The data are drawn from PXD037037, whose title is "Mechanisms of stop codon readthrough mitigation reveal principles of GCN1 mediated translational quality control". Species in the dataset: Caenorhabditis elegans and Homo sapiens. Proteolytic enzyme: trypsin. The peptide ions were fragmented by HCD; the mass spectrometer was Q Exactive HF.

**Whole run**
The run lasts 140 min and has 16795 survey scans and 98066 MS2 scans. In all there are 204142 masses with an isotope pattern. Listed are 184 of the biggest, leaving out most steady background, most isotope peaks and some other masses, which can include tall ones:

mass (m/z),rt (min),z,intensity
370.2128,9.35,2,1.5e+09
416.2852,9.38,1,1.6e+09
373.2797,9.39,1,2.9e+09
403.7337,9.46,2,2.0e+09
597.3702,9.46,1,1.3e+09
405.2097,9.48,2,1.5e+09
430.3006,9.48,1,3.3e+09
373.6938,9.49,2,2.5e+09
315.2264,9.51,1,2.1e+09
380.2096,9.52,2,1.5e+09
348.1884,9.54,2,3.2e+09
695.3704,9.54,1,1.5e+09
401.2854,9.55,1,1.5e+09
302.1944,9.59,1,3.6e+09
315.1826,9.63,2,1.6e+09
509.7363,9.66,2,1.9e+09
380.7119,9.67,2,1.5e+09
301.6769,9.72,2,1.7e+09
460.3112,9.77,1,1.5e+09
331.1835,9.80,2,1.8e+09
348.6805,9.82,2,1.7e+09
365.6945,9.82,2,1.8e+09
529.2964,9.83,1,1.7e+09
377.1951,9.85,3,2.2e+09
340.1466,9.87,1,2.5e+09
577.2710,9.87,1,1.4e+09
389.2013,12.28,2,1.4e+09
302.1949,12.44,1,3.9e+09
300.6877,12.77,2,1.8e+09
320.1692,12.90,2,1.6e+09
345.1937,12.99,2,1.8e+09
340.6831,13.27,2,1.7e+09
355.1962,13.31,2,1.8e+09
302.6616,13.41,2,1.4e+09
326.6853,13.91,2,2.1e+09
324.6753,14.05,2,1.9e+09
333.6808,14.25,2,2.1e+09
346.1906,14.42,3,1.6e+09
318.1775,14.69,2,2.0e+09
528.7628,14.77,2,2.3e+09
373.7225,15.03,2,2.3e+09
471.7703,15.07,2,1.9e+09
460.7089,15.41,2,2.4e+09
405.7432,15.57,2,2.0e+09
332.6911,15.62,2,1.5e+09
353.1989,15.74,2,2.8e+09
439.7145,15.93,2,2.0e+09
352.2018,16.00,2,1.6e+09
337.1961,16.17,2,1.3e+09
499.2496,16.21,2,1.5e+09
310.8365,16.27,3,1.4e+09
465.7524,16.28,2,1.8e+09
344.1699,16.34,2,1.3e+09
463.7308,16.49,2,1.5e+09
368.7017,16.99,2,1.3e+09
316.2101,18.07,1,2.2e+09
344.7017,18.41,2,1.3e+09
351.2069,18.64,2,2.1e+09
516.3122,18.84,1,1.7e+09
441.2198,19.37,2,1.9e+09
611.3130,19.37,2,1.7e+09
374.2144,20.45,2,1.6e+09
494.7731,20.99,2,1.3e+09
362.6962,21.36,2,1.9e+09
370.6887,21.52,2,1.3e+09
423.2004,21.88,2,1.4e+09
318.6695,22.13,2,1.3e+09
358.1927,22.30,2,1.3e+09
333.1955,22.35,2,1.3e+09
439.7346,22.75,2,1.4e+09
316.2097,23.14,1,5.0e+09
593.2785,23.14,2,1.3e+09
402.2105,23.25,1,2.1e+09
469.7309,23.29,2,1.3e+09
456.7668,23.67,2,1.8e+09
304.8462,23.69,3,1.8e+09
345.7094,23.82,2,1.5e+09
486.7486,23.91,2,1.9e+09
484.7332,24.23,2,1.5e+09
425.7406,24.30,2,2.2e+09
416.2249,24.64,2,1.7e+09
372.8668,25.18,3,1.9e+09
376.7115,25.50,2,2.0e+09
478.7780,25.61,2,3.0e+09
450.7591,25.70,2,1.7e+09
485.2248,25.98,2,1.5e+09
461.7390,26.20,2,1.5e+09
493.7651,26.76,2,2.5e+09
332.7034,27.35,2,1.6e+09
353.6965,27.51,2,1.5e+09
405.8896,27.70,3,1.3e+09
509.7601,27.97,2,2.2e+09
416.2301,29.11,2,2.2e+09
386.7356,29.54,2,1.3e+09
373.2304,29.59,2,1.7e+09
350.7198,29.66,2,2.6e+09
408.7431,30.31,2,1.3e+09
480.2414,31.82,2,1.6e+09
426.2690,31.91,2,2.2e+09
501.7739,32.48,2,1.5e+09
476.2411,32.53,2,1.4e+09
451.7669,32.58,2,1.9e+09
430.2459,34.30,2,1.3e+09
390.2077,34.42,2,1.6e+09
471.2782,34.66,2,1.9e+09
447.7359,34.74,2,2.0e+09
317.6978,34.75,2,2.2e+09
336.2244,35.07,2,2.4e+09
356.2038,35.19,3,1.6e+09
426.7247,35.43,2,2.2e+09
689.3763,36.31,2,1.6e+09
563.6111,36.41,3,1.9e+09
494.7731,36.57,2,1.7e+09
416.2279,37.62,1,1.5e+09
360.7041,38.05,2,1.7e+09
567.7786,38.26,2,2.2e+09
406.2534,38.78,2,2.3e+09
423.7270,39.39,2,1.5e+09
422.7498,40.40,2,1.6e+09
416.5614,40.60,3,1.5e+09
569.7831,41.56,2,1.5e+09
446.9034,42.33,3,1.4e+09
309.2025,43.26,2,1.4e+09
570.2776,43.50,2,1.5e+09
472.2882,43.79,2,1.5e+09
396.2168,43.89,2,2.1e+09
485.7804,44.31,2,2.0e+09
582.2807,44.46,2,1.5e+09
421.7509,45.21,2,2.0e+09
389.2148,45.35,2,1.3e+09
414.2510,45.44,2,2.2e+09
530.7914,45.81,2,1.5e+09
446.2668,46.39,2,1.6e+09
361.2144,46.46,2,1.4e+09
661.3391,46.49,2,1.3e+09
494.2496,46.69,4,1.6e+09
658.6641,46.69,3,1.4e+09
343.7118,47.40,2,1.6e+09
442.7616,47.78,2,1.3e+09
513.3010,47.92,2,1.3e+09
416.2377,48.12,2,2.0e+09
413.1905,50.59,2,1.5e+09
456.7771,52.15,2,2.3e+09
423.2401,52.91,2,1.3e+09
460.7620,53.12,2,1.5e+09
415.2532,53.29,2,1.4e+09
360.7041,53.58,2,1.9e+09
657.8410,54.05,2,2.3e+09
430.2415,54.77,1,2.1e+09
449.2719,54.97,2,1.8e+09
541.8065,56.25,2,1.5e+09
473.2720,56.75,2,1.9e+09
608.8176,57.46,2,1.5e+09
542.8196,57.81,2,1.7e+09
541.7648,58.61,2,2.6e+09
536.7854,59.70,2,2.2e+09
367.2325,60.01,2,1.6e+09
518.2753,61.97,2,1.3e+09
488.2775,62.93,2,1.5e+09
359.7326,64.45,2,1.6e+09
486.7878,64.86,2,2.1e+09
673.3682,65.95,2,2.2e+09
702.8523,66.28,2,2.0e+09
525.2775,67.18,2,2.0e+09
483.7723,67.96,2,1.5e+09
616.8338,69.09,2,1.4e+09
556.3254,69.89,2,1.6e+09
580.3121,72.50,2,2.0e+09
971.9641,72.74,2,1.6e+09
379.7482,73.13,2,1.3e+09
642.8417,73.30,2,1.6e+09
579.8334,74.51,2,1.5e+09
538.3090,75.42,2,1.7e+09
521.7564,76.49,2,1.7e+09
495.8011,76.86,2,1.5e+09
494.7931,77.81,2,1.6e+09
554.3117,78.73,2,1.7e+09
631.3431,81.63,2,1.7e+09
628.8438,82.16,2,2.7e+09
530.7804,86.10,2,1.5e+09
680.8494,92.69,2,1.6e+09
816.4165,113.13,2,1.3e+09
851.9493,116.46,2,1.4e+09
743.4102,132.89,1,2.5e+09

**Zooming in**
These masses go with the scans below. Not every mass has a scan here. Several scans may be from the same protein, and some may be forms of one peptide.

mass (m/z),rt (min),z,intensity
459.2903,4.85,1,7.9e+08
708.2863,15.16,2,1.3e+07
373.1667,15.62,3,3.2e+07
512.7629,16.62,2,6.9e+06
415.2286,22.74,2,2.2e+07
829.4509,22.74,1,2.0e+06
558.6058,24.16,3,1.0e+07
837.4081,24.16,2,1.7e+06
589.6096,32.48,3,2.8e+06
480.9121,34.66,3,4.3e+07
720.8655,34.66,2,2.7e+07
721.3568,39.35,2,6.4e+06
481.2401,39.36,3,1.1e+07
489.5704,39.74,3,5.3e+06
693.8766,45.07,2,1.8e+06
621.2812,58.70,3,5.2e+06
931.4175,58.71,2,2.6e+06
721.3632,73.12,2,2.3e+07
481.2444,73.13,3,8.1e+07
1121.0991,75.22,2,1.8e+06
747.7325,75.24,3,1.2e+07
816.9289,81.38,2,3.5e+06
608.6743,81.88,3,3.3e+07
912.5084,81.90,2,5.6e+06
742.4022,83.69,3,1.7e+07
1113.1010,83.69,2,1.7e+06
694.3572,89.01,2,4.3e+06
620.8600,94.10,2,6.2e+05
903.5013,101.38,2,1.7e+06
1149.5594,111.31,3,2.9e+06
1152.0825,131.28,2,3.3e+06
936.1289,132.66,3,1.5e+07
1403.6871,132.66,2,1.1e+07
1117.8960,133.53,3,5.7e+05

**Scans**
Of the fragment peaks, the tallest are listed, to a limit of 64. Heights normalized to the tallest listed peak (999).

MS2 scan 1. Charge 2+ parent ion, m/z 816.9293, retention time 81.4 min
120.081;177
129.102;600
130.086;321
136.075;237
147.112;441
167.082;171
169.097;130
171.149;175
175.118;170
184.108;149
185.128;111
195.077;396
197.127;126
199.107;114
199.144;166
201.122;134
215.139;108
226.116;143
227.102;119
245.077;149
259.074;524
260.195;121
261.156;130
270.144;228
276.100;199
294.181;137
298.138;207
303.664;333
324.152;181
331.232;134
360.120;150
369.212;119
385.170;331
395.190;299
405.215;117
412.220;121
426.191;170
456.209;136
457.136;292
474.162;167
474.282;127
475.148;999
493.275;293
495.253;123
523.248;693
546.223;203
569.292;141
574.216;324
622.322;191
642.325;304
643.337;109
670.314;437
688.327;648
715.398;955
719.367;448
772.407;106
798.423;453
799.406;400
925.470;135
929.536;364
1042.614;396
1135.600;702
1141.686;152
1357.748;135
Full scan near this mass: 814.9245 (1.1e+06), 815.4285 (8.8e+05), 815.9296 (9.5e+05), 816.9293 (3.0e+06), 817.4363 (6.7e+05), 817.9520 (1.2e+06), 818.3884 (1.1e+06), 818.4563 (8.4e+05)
Best hit: QM[Oxidation]TDVLLTPATDALK, probability 99%
Fragment ions: b4-NH3+ = 475.148 | y7+ = 715.398 | y1-H2O+ = 129.102 | b2-NH3+ = 259.074 | y8-H2O+ = 798.423 | y1+ = 147.112 | b7-H2O+ = 799.406 | y10+ = 1042.614 | y9+ = 929.536 | internal PATD = 385.170 | b5-NH3+ = 574.216 | y1-NH3+ = 130.086 | internal TPA = 270.144 | b2+ = 276.100 | b4-H2O+ = 474.162 | y11+ = 1141.686 | b3-NH3+ = 360.120 | internal PATDAL = 569.292 | internal PATDA = 456.209 | y13+ = 1357.748 | y3+ = 331.232 | y2+ = 260.195

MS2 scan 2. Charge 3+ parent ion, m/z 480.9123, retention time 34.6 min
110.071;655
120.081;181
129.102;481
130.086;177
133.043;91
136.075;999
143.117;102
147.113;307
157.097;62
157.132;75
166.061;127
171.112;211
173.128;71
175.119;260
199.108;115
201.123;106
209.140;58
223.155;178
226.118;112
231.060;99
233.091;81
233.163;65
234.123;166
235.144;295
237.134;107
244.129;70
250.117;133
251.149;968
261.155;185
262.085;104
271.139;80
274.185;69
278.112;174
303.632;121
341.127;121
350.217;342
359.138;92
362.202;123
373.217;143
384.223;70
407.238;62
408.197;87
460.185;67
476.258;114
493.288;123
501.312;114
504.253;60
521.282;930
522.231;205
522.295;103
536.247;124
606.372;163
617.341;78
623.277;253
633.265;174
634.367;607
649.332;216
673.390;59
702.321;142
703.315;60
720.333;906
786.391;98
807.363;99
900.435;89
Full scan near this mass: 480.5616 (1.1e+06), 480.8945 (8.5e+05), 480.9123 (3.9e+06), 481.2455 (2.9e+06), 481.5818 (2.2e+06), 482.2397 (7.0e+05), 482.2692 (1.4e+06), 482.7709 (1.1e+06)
Best hit: LHVGNISPTC[Carbamidomethyl]TNK, probability 99%
Fragment ions: b2+ = 251.149 | b5+ = 521.282 | y6+ = 720.333 | imm. H = 110.071 | b6+ = 634.367 | y1-H2O+ = 129.102 | b3+ = 350.217 | y1+ = 147.113 | y5+ = 623.277 | internal PT-CO = 171.112 | y4+ = 522.231 | y2+ = 261.155 | a2+ = 223.155 | y1-NH3+ = 130.086 | a6+ = 606.372 | y6-H2O+ = 702.321 | y3+ = 362.202 | a5+ = 493.288 | internal PTC[Carbamidomethyl]-H2O = 341.127 | y5-NH3++ = 303.632 | internal PT = 199.108 | internal HV = 237.134 | internal IS = 201.123 | internal TC[Carbamidomethyl] = 262.085 | y7+ = 807.363 | internal PTC[Carbamidomethyl] = 359.138 | imm. C(cam) = 133.043 | internal HVGN = 408.197 | internal VGN = 271.139 | b6-NH3+ = 617.341 | internal IS-CO = 173.128 | internal VGNI = 384.223 | y2-NH3+ = 244.129 | internal PTC[Carbamidomethyl]T = 460.185 | internal VG = 157.097 | b4+ = 407.238 | b5-NH3+ = 504.253 | internal HV-CO = 209.140

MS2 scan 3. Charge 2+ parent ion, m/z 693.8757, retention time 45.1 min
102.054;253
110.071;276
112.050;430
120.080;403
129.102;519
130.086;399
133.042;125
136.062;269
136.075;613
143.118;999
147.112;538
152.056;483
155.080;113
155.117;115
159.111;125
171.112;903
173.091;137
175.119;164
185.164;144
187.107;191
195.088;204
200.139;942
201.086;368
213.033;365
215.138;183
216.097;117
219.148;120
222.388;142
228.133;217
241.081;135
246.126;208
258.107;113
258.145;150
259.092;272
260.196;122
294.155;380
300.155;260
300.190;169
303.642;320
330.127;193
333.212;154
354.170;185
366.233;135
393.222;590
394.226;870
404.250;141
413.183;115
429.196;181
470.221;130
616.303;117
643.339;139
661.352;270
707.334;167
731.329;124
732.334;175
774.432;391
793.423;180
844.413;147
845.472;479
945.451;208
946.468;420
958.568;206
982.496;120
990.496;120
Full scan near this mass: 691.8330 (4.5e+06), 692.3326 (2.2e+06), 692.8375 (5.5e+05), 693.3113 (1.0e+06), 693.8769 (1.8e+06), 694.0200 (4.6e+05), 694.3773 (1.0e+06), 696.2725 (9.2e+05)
Best hit: VAEELALEQAK[Carboxymethyl]K, probability 75%
Fragment ions: a2+ = 143.118 | b2+ = 171.112 | y1+ = 147.112 | y1-H2O+ = 129.102 | y7+ = 845.472 | y1-NH3+ = 130.086 | y6+ = 774.432 | y5+ = 661.352 | b3+ = 300.155 | imm. E = 102.054 | internal AEE = 330.127 | b4+ = 429.196 | y2+ = 333.212 | y3+ = 404.250 | y5-H2O+ = 643.339

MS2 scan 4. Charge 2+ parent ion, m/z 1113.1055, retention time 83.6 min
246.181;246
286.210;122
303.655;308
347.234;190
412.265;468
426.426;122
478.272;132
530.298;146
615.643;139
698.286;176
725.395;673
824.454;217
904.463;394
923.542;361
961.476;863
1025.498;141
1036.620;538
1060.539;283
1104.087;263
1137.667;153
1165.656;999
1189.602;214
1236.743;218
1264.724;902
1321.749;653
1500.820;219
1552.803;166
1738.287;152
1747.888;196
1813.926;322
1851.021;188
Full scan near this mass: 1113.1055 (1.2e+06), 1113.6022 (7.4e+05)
Best hit: AALRPTDVVLEVGPGTGNMTVK, probability 90%
Fragment ions: b11+ = 1165.656 | b12+ = 1264.724 | y10+ = 961.476 | b7+ = 725.395 | b13+ = 1321.749 | b10+ = 1036.620 | b4+ = 412.265 | y9+ = 904.463 | b9+ = 923.542 | y18+ = 1813.926 | y11+ = 1060.539 | p-H2O++ = 1104.087 | y2+ = 246.181 | y15+ = 1500.820 | b8+ = 824.454 | y12+ = 1189.602 | y3+ = 347.234 | a11+ = 1137.667 | y4+ = 478.272

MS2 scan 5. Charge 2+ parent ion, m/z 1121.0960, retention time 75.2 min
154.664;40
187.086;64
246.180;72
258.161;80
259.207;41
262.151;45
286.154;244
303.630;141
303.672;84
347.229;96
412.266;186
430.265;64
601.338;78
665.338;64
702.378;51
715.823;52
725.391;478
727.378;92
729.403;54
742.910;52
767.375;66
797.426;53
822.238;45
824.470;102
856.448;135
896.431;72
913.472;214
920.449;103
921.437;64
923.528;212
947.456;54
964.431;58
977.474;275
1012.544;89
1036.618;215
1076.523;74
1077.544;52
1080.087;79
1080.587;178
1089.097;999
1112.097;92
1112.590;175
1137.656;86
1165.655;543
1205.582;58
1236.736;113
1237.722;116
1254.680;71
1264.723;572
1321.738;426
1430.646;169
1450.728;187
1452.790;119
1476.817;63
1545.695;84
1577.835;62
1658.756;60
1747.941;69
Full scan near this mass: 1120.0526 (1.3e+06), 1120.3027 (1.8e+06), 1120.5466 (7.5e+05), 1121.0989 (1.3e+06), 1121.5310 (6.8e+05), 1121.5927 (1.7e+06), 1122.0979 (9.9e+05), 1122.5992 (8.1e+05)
Relative to scan 4, the neutral mass is about 15.98 Da heavier. The peaks in common include that scan's b8+, b9+, b10+, b11+, b12+, b13+, y2+ and y3+. Moved by the same mass: that scan's y9+ to 920.449, y10+ to 977.474, y12+ to 1205.582.
Best hit: AALRPTDVVLEVGPGTGNM[Oxidation]TVK, probability 99%
Fragment ions: p-CH4SO++ = 1089.097 | b12+ = 1264.723 | b11+ = 1165.655 | b7+ = 725.391 | b13+ = 1321.738 | y10+ = 977.474 | b10+ = 1036.618 | y10-CH4SO+ = 913.472 | b9+ = 923.528 | b4+ = 412.266 | p-NH3++ = 1112.590 | y9-CH4SO+ = 856.448 | a12+ = 1236.736 | y9+ = 920.449 | b8+ = 824.470 | y3+ = 347.229 | p-H2O++ = 1112.097 | y11-CH4SO+ = 1012.544 | a11+ = 1137.656 | y2+ = 246.180 | b18+ = 1747.941 | y4-CH4SO+ = 430.265 | y12+ = 1205.582 | b15-H2O++ = 729.403 | y7-CH4SO+ = 702.378

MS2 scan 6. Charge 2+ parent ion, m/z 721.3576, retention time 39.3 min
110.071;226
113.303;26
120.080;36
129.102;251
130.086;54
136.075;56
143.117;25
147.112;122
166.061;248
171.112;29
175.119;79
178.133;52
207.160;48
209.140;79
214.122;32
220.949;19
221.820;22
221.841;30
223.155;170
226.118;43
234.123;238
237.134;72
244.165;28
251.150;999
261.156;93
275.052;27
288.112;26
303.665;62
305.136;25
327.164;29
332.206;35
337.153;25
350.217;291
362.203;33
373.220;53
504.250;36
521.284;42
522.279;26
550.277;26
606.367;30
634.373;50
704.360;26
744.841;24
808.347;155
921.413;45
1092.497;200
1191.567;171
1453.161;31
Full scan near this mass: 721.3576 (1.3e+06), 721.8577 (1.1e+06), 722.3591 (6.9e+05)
Best hit: unassigned

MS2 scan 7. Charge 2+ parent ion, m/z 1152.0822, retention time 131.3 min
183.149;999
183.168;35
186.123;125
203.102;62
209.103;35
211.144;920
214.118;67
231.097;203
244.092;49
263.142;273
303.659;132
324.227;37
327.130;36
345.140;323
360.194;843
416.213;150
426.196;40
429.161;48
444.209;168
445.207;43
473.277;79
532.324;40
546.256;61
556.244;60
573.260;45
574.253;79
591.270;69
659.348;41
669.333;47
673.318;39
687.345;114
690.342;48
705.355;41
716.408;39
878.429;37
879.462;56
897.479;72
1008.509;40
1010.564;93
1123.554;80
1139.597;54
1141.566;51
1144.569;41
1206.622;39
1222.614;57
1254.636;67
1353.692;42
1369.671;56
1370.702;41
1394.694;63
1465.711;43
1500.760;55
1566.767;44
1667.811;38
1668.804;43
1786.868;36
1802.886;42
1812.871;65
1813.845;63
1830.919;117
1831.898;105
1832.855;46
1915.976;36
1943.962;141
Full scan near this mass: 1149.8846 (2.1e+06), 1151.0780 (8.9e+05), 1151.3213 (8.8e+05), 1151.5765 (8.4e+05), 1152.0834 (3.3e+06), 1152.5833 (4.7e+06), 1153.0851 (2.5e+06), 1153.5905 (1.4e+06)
Best hit: TENVFVDEPLIHATTYIPLM, probability 99%
Fragment ions: internal PL-CO = 183.149 | internal PL = 211.144 | y3+ = 360.194 | b3+ = 345.140 | y2+ = 263.142 | b2+ = 231.097 | b4+ = 444.209 | a4+ = 416.213 | b17+ = 1943.962 | internal NV-CO = 186.123 | b16+ = 1830.919 | y4+ = 473.277 | b5-NH3+ = 574.253 | b5+ = 591.270 | internal NV = 214.118 | b16-H2O+ = 1812.871 | b16-NH3+ = 1813.845 | b12+ = 1394.694 | a2+ = 203.102 | internal EN = 244.092 | b6+ = 690.342 | b5-H2O+ = 573.260 | b14+ = 1566.767 | b13+ = 1465.711 | b15+ iso1 = 1668.804 | a16+ = 1802.886 | b10+ = 1144.569 | internal PLIHA = 532.324 | b4-H2O+ = 426.196 | b6-NH3+ = 673.318 | b15+ = 1667.811 | internal PLI = 324.227 | a17+ = 1915.976 | b3-H2O+ = 327.130 | internal HA = 209.103

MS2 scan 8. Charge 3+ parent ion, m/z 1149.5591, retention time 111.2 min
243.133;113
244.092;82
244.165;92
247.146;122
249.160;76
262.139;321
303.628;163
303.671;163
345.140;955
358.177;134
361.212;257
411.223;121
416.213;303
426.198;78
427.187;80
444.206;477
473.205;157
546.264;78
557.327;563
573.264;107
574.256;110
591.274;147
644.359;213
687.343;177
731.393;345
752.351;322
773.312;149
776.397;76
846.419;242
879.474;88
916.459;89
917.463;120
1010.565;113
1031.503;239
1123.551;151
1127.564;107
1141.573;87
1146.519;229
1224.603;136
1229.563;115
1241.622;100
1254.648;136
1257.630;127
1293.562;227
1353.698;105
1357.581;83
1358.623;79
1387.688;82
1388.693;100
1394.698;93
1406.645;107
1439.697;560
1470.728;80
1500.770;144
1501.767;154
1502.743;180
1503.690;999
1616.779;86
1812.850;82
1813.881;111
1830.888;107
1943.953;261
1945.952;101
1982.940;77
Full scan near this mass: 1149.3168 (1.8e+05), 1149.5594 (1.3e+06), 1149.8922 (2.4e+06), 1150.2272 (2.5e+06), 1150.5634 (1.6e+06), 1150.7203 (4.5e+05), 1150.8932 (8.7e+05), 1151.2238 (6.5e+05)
Against scan 7, this peptide measures about 1143.51 Da heavier. The peaks in common include scan 7's b3+, b4+, b5+, b12+, b16+ and b17+. Moved by the same mass: that scan's y2+ to 1406.645 (y13+ here), y3+ to 1503.690 (y14+ here), y4+ to 1616.779 (y15+ here).
Best hit: TENVFVDEPLIHATTYIPLM[Oxidation]DNADSSPVVDK, probability 99%
Fragment ions: y14+ = 1503.690 | b3+ = 345.140 | y5+ = 557.327 | y14-CH4SO+ = 1439.697 | b4+ = 444.206 | y7+ = 731.393 | y14++ = 752.351 | y2+ = 262.139 | a4+ = 416.213 | b17+ = 1943.953 | y3+ = 361.212 | y8+ = 846.419 | y10+ = 1031.503 | y11+ = 1146.519 | y12+ = 1293.562 | y6+ = 644.359 | internal PLM[Oxidation]D = 473.205 | b5+ = 591.274 | internal PLM[Oxidation] = 358.177 | b11+ = 1257.630 | internal VF = 247.146 | internal PVVD = 411.223 | y9+ = 917.463 | y12-CH4SO+ = 1229.563 | b16-NH3+ = 1813.881 | b5-NH3+ = 574.256 | b5-H2O+ = 573.264 | b16+ = 1830.888 | y13+ = 1406.645 | b12+ = 1394.698 | y15+ = 1616.779 | internal EN = 244.092 | b4-NH3+ = 427.187 | b24++ = 1358.623 | b4-H2O+ = 426.198

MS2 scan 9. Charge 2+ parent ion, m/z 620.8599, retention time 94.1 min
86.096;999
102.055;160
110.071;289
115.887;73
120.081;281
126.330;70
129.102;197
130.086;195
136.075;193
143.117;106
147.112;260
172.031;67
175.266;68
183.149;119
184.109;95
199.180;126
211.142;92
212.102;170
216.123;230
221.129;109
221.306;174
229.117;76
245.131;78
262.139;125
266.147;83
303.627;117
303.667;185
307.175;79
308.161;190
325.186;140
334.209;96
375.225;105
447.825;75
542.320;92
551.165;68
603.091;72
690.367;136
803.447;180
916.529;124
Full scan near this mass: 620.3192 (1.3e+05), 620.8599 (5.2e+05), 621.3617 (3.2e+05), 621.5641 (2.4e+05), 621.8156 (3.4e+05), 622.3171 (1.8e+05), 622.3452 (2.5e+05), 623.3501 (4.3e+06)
Best hit: NPLIIN[Deamidated]SIIDK, probability 95%
Fragment ions: imm. L/I = 86.096 | y1+ = 147.112 | y1-H2O+ = 129.102 | y1-NH3+ = 130.086 | b3-NH3+ = 308.161 | y7+ = 803.447 | b2+ = 212.102 | b3+ = 325.186 | y6+ = 690.367 | y2+ = 262.139 | y8+ = 916.529 | internal PL-CO = 183.149 | y3+ = 375.225 | a2+ = 184.109 | internal PL = 211.142 | b3-H2O+ = 307.175 | internal IN[Deamidated] = 229.117

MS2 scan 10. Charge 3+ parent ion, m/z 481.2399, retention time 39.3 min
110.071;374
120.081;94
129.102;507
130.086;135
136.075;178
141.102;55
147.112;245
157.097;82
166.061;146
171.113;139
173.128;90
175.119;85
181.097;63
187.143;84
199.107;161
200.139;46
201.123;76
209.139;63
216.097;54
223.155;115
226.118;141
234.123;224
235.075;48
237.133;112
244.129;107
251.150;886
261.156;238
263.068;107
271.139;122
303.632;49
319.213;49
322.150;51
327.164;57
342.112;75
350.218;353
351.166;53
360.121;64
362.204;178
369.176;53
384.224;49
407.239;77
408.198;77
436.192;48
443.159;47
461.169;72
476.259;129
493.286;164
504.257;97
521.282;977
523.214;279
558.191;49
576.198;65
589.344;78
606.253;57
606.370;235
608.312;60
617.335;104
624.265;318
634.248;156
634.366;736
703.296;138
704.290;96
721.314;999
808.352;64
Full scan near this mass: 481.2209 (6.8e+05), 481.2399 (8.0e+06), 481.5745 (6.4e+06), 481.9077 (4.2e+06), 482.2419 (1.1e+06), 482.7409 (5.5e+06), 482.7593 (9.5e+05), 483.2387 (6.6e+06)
Against scan 2, this peptide measures about 0.98 Da heavier. Shared peaks include scan 2's b2+, b3+, b4+, b5+, b6+ and y1+. Shifted by that mass: scan 2's y4+ to 523.214, y5+ to 624.265, y6+ to 721.314, y7+ to 808.352.
Best hit: LHVGNISPTC[Carbamidomethyl]TN[Deamidated]K, probability 55%
Fragment ions: y6+ = 721.314 | b5+ = 521.282 | b2+ = 251.150 | b6+ = 634.366 | y1-H2O+ = 129.102 | imm. H = 110.071 | b3+ = 350.218 | y5+ = 624.265 | y4+ = 523.214 | y1+ = 147.112 | a6+ = 606.370 | a5+ = 493.286 | internal PT = 199.107 | internal PT-CO = 171.113 | y1-NH3+ = 130.086 | internal VGN = 271.139 | a2+ = 223.155 | internal HV = 237.133 | y2-H2O+ = 244.129 | b6-NH3+ = 617.335 | b5-NH3+ = 504.257 | y6-NH3+ = 704.290 | internal IS-CO = 173.128 | internal VG = 157.097 | b4+ = 407.239 | internal HVGN = 408.198 | internal IS = 201.123 | y7+ = 808.352 | internal PT-H2O = 181.097 | internal HV-CO = 209.139 | y5-H2O+ = 606.253 | internal VGNI = 384.224 | y5-H2O++ = 303.632

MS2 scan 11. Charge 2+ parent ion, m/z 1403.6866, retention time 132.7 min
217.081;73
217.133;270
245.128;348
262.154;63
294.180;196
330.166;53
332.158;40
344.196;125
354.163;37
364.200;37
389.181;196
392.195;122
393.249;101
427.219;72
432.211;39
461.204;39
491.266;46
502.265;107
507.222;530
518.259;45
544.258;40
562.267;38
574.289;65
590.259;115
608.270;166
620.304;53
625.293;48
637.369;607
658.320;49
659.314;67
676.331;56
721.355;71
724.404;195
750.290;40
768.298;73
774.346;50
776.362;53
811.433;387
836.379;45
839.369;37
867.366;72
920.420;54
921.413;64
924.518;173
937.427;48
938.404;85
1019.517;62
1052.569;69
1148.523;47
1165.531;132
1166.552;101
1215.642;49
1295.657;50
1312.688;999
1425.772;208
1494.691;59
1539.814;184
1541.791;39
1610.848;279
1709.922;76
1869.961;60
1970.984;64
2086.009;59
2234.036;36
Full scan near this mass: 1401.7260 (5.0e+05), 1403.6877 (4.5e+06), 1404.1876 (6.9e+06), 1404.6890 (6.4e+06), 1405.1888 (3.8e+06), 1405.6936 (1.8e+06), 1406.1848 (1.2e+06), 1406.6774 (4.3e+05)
Best hit: TDLPFFDTC[Carbamidomethyl]VANLPYQISSPFVFK, probability 99%
Fragment ions: y11+ = 1312.688 | y5+ = 637.369 | internal PFFD = 507.222 | y7+ = 811.433 | internal PF = 245.128 | y14+ = 1610.848 | internal PF-CO = 217.133 | y12+ = 1425.772 | y2+ = 294.180 | internal PYQ = 389.181 | y6+ = 724.404 | y13+ = 1539.814 | y8+ = 924.518 | internal PFFDT = 608.270 | internal PFV = 344.196 | internal PFF = 392.195 | internal LPYQ = 502.265 | y3+ = 393.249 | y15+ = 1709.922 | b2+ = 217.081 | internal PFFDTC[Carbamidomethyl] = 768.298 | b4+ = 427.219 | b6+ = 721.355 | y9+ = 1052.569 | b5+ = 574.289 | y17+ = 1970.984 | y16+ = 1869.961 | y18+ = 2086.009 | b13+ = 1494.691 | internal PYQISS = 676.331 | b3+ = 330.166 | y22++ = 1295.657 | y10+ = 1215.642 | b8+ = 937.427 | internal PFVF = 491.266 | b7+ = 836.379 | internal SPF = 332.158

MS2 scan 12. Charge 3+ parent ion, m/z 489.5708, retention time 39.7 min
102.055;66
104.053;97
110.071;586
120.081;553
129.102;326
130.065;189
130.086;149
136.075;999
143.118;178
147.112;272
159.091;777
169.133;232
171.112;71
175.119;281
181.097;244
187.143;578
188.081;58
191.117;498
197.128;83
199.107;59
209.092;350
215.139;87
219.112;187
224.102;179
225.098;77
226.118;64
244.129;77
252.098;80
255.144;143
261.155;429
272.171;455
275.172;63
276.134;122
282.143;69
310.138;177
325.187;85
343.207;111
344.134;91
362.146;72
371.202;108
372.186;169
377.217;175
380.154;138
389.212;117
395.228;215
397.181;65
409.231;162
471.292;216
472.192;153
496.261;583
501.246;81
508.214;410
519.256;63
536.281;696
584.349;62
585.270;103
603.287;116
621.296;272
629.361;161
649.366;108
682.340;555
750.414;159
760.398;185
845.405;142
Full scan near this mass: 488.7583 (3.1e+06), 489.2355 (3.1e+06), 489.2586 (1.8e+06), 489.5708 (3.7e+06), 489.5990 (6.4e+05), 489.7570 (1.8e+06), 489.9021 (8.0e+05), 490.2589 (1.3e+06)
Best hit: no peptide assigned

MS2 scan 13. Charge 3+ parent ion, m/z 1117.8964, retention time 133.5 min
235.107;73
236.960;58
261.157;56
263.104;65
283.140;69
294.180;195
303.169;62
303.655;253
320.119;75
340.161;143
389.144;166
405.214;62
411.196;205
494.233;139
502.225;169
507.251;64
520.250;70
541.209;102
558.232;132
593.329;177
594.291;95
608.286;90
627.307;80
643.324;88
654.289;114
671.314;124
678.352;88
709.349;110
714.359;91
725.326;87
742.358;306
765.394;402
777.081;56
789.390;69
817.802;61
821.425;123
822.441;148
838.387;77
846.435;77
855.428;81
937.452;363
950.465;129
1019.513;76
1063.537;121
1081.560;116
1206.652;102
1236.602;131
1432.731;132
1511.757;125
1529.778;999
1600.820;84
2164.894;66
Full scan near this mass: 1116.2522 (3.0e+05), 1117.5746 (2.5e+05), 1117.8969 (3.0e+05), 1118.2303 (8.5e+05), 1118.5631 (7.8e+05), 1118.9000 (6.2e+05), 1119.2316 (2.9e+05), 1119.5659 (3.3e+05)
Best hit: DFGSIFSTLLPGANAM[Oxidation]LAPPEGQTVLDGLEFK, probability 90%
Fragment ions: y14+ = 1529.778 | y14++ = 765.394 | internal PGANA = 411.196 | y2+ = 294.180 | y5+ = 593.329 | b5-H2O+ = 502.225 | b4-H2O+ = 389.144 | internal PGAN = 340.161 | internal PGANAM[Oxidation] = 558.232 | y13+ = 1432.731 | b9-H2O+ = 950.465 | y14-H2O+ = 1511.757 | y7+ = 821.425 | b10-H2O+ = 1063.537 | b10+ = 1081.560 | y11+ = 1206.652 | y15+ = 1600.820 | b3+ = 320.119 | a2+ = 235.107 | b5+ = 520.250 | b2+ = 263.104 | y3-H2O+ = 405.214 | internal IF = 261.157

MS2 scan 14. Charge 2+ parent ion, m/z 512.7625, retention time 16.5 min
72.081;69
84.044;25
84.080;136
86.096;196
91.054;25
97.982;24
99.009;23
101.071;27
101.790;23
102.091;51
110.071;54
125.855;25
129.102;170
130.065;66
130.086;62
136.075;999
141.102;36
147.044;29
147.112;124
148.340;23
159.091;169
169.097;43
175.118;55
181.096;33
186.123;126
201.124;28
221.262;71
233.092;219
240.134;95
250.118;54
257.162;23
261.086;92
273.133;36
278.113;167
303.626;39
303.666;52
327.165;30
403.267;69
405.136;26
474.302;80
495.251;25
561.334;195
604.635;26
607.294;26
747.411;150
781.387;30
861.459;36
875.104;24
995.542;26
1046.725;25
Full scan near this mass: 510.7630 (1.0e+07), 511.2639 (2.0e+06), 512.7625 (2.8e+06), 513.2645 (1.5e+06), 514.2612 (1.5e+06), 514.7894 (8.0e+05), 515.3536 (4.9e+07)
Best hit: YNWSAK[Carbamidomethyl]AK, probability 70%
Fragment ions: imm. Y = 136.075 | y5+ = 561.334 | y1-H2O+ = 129.102 | imm. W = 159.091 | b2+ = 278.113 | y6+ = 747.411 | imm. K-NH3 = 84.080 | y1+ = 147.112 | b2-NH3+ = 261.086 | y4+ = 474.302 | y3+ = 403.267 | y1-NH3+ = 130.086 | a2+ = 250.118 | y7+ = 861.459 | y2-NH3+ = 201.124 | internal AK[Carbamidomethyl] = 257.162

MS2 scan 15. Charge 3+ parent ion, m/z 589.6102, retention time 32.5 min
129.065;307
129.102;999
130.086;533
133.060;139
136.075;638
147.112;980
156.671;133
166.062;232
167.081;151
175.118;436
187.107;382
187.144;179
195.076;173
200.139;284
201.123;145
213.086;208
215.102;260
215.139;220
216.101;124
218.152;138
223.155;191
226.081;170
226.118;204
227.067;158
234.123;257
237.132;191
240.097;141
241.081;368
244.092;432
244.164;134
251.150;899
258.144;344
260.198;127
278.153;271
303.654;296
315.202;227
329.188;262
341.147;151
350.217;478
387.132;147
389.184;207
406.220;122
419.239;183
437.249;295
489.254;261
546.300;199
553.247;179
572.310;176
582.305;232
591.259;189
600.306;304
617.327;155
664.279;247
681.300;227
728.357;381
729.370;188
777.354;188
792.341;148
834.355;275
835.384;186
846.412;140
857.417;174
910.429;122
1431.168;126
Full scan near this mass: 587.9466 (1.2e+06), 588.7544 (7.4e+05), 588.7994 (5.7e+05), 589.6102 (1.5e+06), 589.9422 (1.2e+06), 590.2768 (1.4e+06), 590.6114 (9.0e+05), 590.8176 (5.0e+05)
Best hit: IHVSYQETQQM[Oxidation]QMK, probability 98%
Fragment ions: y1-H2O+ = 129.102 | y1+ = 147.112 | b2+ = 251.150 | imm. Y = 136.075 | y1-NH3+ = 130.086 | b3+ = 350.217 | b5+ = 600.306 | b4+ = 437.249 | y2+ = 278.153 | y5-NH3+ = 664.279 | b5-H2O+ = 582.305 | y5+ = 681.300 | y3-NH3+ = 389.184 | a2+ = 223.155 | b4-H2O+ = 419.239 | y4+ = 553.247 | b7+ = 857.417 | y6-NH3+ = 792.341 | y7-CH4SO+ = 846.412 | y3+ = 406.220

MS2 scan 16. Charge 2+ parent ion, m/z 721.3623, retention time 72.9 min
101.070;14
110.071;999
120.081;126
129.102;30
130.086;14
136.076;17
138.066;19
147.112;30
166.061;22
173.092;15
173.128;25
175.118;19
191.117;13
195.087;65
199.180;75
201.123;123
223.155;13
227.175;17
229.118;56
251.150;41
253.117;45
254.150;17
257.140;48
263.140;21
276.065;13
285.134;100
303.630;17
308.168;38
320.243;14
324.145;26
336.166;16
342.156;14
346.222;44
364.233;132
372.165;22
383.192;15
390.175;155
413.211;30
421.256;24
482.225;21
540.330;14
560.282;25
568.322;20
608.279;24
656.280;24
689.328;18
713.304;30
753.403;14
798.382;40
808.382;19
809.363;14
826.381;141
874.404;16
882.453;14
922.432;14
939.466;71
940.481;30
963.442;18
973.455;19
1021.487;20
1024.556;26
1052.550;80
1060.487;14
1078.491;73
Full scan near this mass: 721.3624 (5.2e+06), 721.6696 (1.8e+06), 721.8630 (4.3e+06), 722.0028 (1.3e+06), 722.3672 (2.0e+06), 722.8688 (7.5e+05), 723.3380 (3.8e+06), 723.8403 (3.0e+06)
Best hit: LLHGFNAEGIHFS, probability 99%
Fragment ions: imm. H = 110.071 | y3+ = 390.175 | b3+ = 364.233 | imm. F = 120.081 | internal HF = 285.134 | b10+ = 1052.550 | a2+ = 199.180 | y10+ = 1078.491 | b9+ = 939.466 | internal HG = 195.087 | internal HF-CO = 257.140 | y2+ = 253.117 | b3-H2O+ = 346.222 | internal LH = 251.150 | a10+ = 1024.556 | y5+ = 560.282 | b4+ = 421.256 | y11++ = 608.279 | y3-H2O+ = 372.165 | b5+ = 568.322 | y6+ = 689.328 | b2+ = 227.175 | y8+ = 874.404 | a5+ = 540.330 | b9-NH3+ = 922.432 | y10-H2O+ = 1060.487 | b7+ = 753.403 | b8+ = 882.453 | internal HGF = 342.156 | internal LH-CO = 223.155

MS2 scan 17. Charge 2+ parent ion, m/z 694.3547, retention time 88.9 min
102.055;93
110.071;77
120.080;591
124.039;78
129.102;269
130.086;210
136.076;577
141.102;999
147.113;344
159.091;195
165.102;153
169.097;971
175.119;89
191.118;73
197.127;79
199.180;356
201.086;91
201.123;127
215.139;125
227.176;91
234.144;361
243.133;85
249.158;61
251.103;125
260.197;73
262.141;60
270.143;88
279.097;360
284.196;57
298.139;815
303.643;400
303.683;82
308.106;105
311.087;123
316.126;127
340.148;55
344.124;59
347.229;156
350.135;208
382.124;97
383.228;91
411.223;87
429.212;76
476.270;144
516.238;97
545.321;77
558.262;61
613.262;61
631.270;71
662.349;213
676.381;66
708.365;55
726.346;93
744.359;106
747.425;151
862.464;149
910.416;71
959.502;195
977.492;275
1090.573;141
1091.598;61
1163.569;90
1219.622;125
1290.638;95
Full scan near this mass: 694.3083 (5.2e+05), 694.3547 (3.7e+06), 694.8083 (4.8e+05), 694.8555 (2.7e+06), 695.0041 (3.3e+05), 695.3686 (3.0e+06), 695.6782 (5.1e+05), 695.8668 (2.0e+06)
Best hit: PAEIDSLWEISK, probability 99%
Fragment ions: a2+ = 141.102 | b2+ = 169.097 | b3+ = 298.139 | y2+ = 234.144 | y1+ = 147.113 | y8+ = 977.492 | y1-H2O+ = 129.102 | y5+ = 662.349 | y1-NH3+ = 130.086 | imm. W = 159.091 | y3+ = 347.229 | y7+ = 862.464 | y4+ = 476.270 | y9+ = 1090.573 | internal WE = 316.126 | internal SL = 201.123 | y10+ = 1219.622 | internal EI-CO = 215.139 | imm. E = 102.055 | internal AE = 201.086 | a4+ = 383.228 | a3+ = 270.143 | b4+ = 411.223 | internal EI = 243.133 | internal LWE = 429.212

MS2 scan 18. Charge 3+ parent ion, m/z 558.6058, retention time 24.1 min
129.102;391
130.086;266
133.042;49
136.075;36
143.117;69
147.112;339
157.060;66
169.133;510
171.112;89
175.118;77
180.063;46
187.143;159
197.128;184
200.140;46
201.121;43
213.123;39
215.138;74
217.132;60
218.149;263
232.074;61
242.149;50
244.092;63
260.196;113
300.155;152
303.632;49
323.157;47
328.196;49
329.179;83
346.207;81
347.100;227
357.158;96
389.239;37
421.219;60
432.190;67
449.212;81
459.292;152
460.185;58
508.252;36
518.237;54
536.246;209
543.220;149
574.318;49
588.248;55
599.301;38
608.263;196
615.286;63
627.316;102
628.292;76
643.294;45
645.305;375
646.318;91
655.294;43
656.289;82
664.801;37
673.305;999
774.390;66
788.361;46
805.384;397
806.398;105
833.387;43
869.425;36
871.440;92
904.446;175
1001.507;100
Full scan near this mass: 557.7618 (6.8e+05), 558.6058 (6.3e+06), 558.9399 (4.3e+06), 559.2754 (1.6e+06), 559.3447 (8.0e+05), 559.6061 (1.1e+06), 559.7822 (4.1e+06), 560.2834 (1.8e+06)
Best hit: RYESHPVC[Carbamidomethyl]ADLQAK, probability 99%
Fragment ions: b5+ = 673.305 | internal PV-CO = 169.133 | y7+ = 805.384 | y1-H2O+ = 129.102 | a5+ = 645.305 | y1+ = 147.112 | y1-NH3+ = 130.086 | y2+ = 218.149 | internal C[Carbamidomethyl]AD = 347.100 | b4+ = 536.246 | b10++ = 608.263 | internal PV = 197.128 | y8+ = 904.446 | y4+ = 459.292 | internal ADL = 300.155 | internal PVC[Carbamidomethyl]AD = 543.220 | y9+ = 1001.507 | internal PVC[Carbamidomethyl] = 357.158 | y3-NH3+ = 329.179 | y3+ = 346.207 | b3+ = 449.212 | b3-NH3+ = 432.190 | internal C[Carbamidomethyl]A = 232.074 | a3+ = 421.219 | internal C[Carbamidomethyl]ADL = 460.185 | b4-H2O+ = 518.237 | internal LQ = 242.149 | imm. C(cam) = 133.042 | y3-H2O+ = 328.196 | y5+ = 574.318 | y2-H2O+ = 200.140 | y7-NH3+ = 788.361 | b5-H2O+ = 655.294 | y2-NH3+ = 201.121 | b11++ = 664.801 | a4+ = 508.252 | b7+ = 869.425 | imm. Y = 136.075

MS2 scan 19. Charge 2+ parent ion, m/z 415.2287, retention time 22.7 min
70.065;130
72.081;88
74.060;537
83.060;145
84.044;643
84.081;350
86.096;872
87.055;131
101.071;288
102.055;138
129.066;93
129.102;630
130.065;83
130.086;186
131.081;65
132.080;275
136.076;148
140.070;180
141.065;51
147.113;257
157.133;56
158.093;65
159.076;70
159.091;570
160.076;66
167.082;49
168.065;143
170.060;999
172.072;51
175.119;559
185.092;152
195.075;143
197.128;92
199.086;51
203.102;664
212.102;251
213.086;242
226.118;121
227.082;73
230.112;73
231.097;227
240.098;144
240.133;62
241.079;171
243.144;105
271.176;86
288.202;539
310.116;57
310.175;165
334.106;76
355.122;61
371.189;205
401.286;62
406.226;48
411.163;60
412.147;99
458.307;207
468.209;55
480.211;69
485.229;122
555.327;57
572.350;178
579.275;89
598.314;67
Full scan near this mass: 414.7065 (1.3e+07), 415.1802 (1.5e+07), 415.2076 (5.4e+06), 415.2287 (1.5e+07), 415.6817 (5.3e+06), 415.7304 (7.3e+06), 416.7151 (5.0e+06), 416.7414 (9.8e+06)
Best hit: QENGILR, probability 99%
Fragment ions: imm. L/I = 86.096 | imm. E-H2O = 84.044 | y1+ = 175.119 | y2+ = 288.202 | a1+ = 101.071 | y4+ = 458.307 | y5+ = 572.350 | b2-NH3+ = 241.079 | b2-H2O+ = 240.098 | imm. E = 102.055 | imm. N = 87.055 | b4-NH3+ = 412.147 | y2-NH3+ = 271.176 | a2+ = 230.112 | y1-NH3+ = 158.093 | y3+ = 401.286 | b3-NH3+ = 355.122 | b4-H2O+ = 411.163 | y5-NH3+ = 555.327 | p-H2O++ = 406.226

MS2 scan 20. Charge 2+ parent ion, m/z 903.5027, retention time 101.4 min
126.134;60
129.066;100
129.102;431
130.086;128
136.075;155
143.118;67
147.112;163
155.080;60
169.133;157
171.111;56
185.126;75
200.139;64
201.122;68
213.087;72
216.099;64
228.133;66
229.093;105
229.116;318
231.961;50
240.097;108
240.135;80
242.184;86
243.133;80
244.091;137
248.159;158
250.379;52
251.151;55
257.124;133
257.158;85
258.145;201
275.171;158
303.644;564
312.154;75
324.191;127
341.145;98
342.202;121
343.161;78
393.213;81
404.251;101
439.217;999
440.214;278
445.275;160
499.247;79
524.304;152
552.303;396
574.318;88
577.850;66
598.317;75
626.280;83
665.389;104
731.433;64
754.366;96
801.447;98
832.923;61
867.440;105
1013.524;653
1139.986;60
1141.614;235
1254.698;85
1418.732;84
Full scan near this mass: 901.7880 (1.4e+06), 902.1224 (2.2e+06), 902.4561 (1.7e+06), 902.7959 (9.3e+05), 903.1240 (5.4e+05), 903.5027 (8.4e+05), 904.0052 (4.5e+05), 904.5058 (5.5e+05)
Best hit: EVID[Dehydrated]LLKPDQVEGIQK, probability 90%
Fragment ions: b4+ = 439.217 | y9+ = 1013.524 | y1-H2O+ = 129.102 | b5+ = 552.303 | b2+ = 229.116 | internal PDQV = 440.214 | y10+ = 1141.614 | y2-NH3+ = 258.145 | y1+ = 147.112 | y4+ = 445.275 | y2+ = 275.171 | a5+ = 524.304 | internal DQ = 244.091 | y1-NH3+ = 130.086 | b3-H2O+ = 324.191 | b3+ = 342.202 | b6+ = 665.389 | internal PDQ = 341.145 | y7+ = 801.447 | y5+ = 574.318 | internal LK = 242.184 | y2-H2O+ = 257.158 | y11+ = 1254.698 | b13+ = 1418.732 | internal PDQVEG = 626.280 | internal DQV = 343.161 | internal PD = 213.087 | a2+ = 201.122 | internal GI-CO = 143.118 | internal QV = 228.133 | internal DQ-CO = 216.099 | internal QV-CO = 200.139 | internal GI = 171.111

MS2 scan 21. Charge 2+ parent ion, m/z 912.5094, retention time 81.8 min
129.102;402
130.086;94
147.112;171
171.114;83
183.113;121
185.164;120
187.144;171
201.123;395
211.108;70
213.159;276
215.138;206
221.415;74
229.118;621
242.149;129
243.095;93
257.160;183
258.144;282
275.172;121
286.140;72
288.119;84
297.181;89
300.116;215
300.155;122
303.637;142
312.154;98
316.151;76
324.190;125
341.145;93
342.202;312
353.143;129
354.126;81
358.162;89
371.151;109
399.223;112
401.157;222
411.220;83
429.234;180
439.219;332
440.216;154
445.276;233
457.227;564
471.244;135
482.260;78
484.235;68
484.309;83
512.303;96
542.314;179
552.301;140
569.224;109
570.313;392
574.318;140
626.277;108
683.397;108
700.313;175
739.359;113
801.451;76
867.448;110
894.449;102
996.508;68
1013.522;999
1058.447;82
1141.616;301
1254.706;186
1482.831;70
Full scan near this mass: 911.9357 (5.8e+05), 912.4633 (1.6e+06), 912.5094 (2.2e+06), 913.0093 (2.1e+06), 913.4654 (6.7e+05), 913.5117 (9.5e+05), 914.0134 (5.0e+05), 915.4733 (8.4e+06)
Against scan 20, the neutral mass is about 18.01 Da heavier. Shared peaks include scan 20's y1+, y2+, y4+, y5+, y7+, y9+, y10+ and y11+. Shifted by that mass: scan 20's b4+ to 457.227, b5+ to 570.313, b6+ to 683.397.
Best hit: EVIDLLKPDQVEGIQK, probability 99%
Fragment ions: y9+ = 1013.522 | b2+ = 229.118 | b4+ = 457.227 | y1-H2O+ = 129.102 | a2+ = 201.123 | b5+ = 570.313 | b4-H2O+ = 439.219 | b3+ = 342.202 | y10+ = 1141.616 | y2-NH3+ = 258.144 | internal VI = 213.159 | y4+ = 445.276 | y11+ = 1254.706 | y2-H2O+ = 257.160 | a4+ = 429.234 | a5+ = 542.314 | y1+ = 147.112 | internal PDQV = 440.216 | b5-H2O+ = 552.301 | y5+ = 574.318 | internal IQ = 242.149 | b3-H2O+ = 324.190 | internal EGI = 300.155 | y2+ = 275.172 | internal VI-CO = 185.164 | internal VEGI = 399.223 | b6+ = 683.397 | internal PDQVEG = 626.277 | y1-NH3+ = 130.086 | internal PDQ = 341.145 | internal GI = 171.114 | y7+ = 801.451 | internal VEG = 286.140 | b2-H2O+ = 211.108 | y13+ = 1482.831 | y9-NH3+ = 996.508

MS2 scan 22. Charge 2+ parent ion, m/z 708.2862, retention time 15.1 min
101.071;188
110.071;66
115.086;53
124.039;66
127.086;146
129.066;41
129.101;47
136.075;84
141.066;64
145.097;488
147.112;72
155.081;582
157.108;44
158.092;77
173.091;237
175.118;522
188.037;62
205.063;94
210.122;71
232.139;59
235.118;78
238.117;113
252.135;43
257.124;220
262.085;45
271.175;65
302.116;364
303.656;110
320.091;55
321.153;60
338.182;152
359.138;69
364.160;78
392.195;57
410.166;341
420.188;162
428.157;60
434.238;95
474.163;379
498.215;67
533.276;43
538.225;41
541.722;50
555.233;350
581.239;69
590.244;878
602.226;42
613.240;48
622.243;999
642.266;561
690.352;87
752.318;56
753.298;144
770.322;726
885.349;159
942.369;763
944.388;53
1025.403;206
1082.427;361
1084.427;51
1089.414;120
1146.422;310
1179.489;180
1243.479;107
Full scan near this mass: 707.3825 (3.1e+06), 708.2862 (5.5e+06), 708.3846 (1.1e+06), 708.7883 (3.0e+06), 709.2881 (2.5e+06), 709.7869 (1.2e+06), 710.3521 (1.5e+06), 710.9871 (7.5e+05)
Best hit: TAPGM[Oxidation]GDQSGC[Carbamidomethyl]YR, probability 99%
Fragment ions: y11++ = 622.243 | y11-CH4SO++ = 590.244 | y8+ = 942.369 | y6+ = 770.322 | b2-H2O+ = 155.081 | y5+ = 642.266 | y1+ = 175.118 | a2+ = 145.097 | internal PGM[Oxidation]GD = 474.163 | internal PGM[Oxidation] = 302.116 | y10-CH4SO+ = 1082.427 | y4+ = 555.233 | y10+ = 1146.422 | b2+ = 173.091 | y9-CH4SO+ = 1025.403 | imm. Q = 101.071 | y11-CH4SO+ = 1179.489 | y7+ = 885.349 | y2+ = 338.182 | y6-NH3+ = 753.298 | y9+ = 1089.414 | y11+ = 1243.479 | internal GM[Oxidation] = 205.063 | imm. Y = 136.075 | y1-NH3+ = 158.092 | internal PGM[Oxidation]G = 359.138 | y3+ = 498.215 | y2-NH3+ = 321.153 | y6-H2O+ = 752.318 | internal M[Oxidation]GD = 320.091 | y11-H2O++ = 613.240 | internal GM[Oxidation]G = 262.085 | y1-H2O+ = 157.108 | b3-H2O+ = 252.135 | internal PGM[Oxidation]GDQ = 602.226

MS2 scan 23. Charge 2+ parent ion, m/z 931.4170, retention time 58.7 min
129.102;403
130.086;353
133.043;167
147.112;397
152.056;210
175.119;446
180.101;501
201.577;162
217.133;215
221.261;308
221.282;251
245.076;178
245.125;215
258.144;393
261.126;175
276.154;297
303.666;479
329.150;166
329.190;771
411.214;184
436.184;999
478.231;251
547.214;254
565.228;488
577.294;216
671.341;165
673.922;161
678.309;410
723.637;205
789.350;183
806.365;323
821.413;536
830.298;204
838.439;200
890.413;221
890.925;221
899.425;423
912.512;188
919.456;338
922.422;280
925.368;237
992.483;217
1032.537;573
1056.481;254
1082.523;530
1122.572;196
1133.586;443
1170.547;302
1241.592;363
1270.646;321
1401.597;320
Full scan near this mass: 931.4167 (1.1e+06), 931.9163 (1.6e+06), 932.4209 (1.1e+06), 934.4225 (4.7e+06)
Best hit: EADEM[Oxidation]HTLLQLEC[Carbamidomethyl]EK, probability 99%
Fragment ions: y3+ = 436.184 | y8+ = 1032.537 | y4+ = 565.228 | y9+ = 1133.586 | y5+ = 678.309 | y1-H2O+ = 129.102 | y1+ = 147.112 | y2-H2O+ = 258.144 | y1-NH3+ = 130.086 | y7+ = 919.456 | y6+ = 806.365 | y10+ = 1270.646 | y2+ = 276.154 | p-H2O++ = 922.422 | y4-H2O+ = 547.214 | b8-H2O+ = 925.368 | b7+ = 830.298 | y6-NH3+ = 789.350 | internal DE = 245.076 | imm. C(cam) = 133.043

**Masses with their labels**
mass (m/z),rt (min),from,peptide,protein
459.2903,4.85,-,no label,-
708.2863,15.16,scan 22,TAPGM[Oxidation]GDQSGC[Carbamidomethyl]YR,RBM4 (or a close relative)
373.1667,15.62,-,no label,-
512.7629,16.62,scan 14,YNWSAK[Carbamidomethyl]AK (uncertain),"RPL37, if the peptide is right"
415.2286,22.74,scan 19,QENGILR,KTN1 (or a close relative)
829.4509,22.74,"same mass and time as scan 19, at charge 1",QENGILR,KTN1 (or a close relative)
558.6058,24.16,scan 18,RYESHPVC[Carbamidomethyl]ADLQAK,CHCHD3
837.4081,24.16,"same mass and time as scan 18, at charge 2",RYESHPVC[Carbamidomethyl]ADLQAK,CHCHD3
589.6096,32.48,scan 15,IHVSYQETQQM[Oxidation]QMK,KTN1
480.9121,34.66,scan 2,LHVGNISPTC[Carbamidomethyl]TNK,RBM4
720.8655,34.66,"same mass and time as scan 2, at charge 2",LHVGNISPTC[Carbamidomethyl]TNK,RBM4
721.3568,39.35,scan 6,no label,-
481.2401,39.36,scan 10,LHVGNISPTC[Carbamidomethyl]TN[Deamidated]K (uncertain),"RBM4, if the peptide is right"
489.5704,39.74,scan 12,no label,-
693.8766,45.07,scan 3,VAEELALEQAK[Carboxymethyl]K (uncertain),"CHCHD3, if the peptide is right"
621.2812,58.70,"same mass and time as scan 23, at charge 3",EADEM[Oxidation]HTLLQLEC[Carbamidomethyl]EK,KTN1
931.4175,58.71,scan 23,EADEM[Oxidation]HTLLQLEC[Carbamidomethyl]EK,KTN1
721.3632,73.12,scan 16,LLHGFNAEGIHFS,DIMT1
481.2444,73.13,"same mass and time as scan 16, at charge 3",LLHGFNAEGIHFS,DIMT1
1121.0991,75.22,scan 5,AALRPTDVVLEVGPGTGNM[Oxidation]TVK,DIMT1
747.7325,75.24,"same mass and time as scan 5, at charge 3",AALRPTDVVLEVGPGTGNM[Oxidation]TVK,DIMT1
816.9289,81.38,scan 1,QM[Oxidation]TDVLLTPATDALK,NUP93
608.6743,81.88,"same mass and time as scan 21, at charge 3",EVIDLLKPDQVEGIQK,KTN1
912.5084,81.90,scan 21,EVIDLLKPDQVEGIQK,KTN1
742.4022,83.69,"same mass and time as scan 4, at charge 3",AALRPTDVVLEVGPGTGNMTVK,DIMT1
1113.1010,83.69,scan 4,AALRPTDVVLEVGPGTGNMTVK,DIMT1
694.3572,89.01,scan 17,PAEIDSLWEISK,NDUFV1
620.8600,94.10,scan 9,NPLIIN[Deamidated]SIIDK,DIMT1
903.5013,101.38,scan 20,EVID[Dehydrated]LLKPDQVEGIQK,KTN1
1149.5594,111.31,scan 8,TENVFVDEPLIHATTYIPLM[Oxidation]DNADSSPVVDK,KTN1
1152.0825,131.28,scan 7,TENVFVDEPLIHATTYIPLM,KTN1
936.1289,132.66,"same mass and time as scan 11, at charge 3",TDLPFFDTC[Carbamidomethyl]VANLPYQISSPFVFK,DIMT1
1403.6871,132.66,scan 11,TDLPFFDTC[Carbamidomethyl]VANLPYQISSPFVFK,DIMT1
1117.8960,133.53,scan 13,DFGSIFSTLLPGANAM[Oxidation]LAPPEGQTVLDGLEFK,SMC2

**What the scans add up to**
- Scans 2 and 22: 2 peptides of RNA-binding protein 4 (RBM4, Q9BWF3, Homo sapiens). These scans cover residues 80-92 and 152-164 of its 364 residues. 1 of the peptides could also come from a close relative. Scan 10 may belong here too.
- Scans 4, 5, 9, 11 and 16: 4 peptides of Dimethyladenosine transferase (DIMT1, Q9UNQ2, Homo sapiens). These scans cover residues 41-73, 117-140 and 301-313 of its 313 residues.
- Scans 7, 8, 15, 19, 20, 21 and 23: 6 peptides of Kinectin (KTN1, Q86UP2, Homo sapiens). These scans cover residues 218-248, 250-265, 394-407, 424-430 and 1124-1138 of its 1357 residues. 1 of the peptides could also come from a close relative.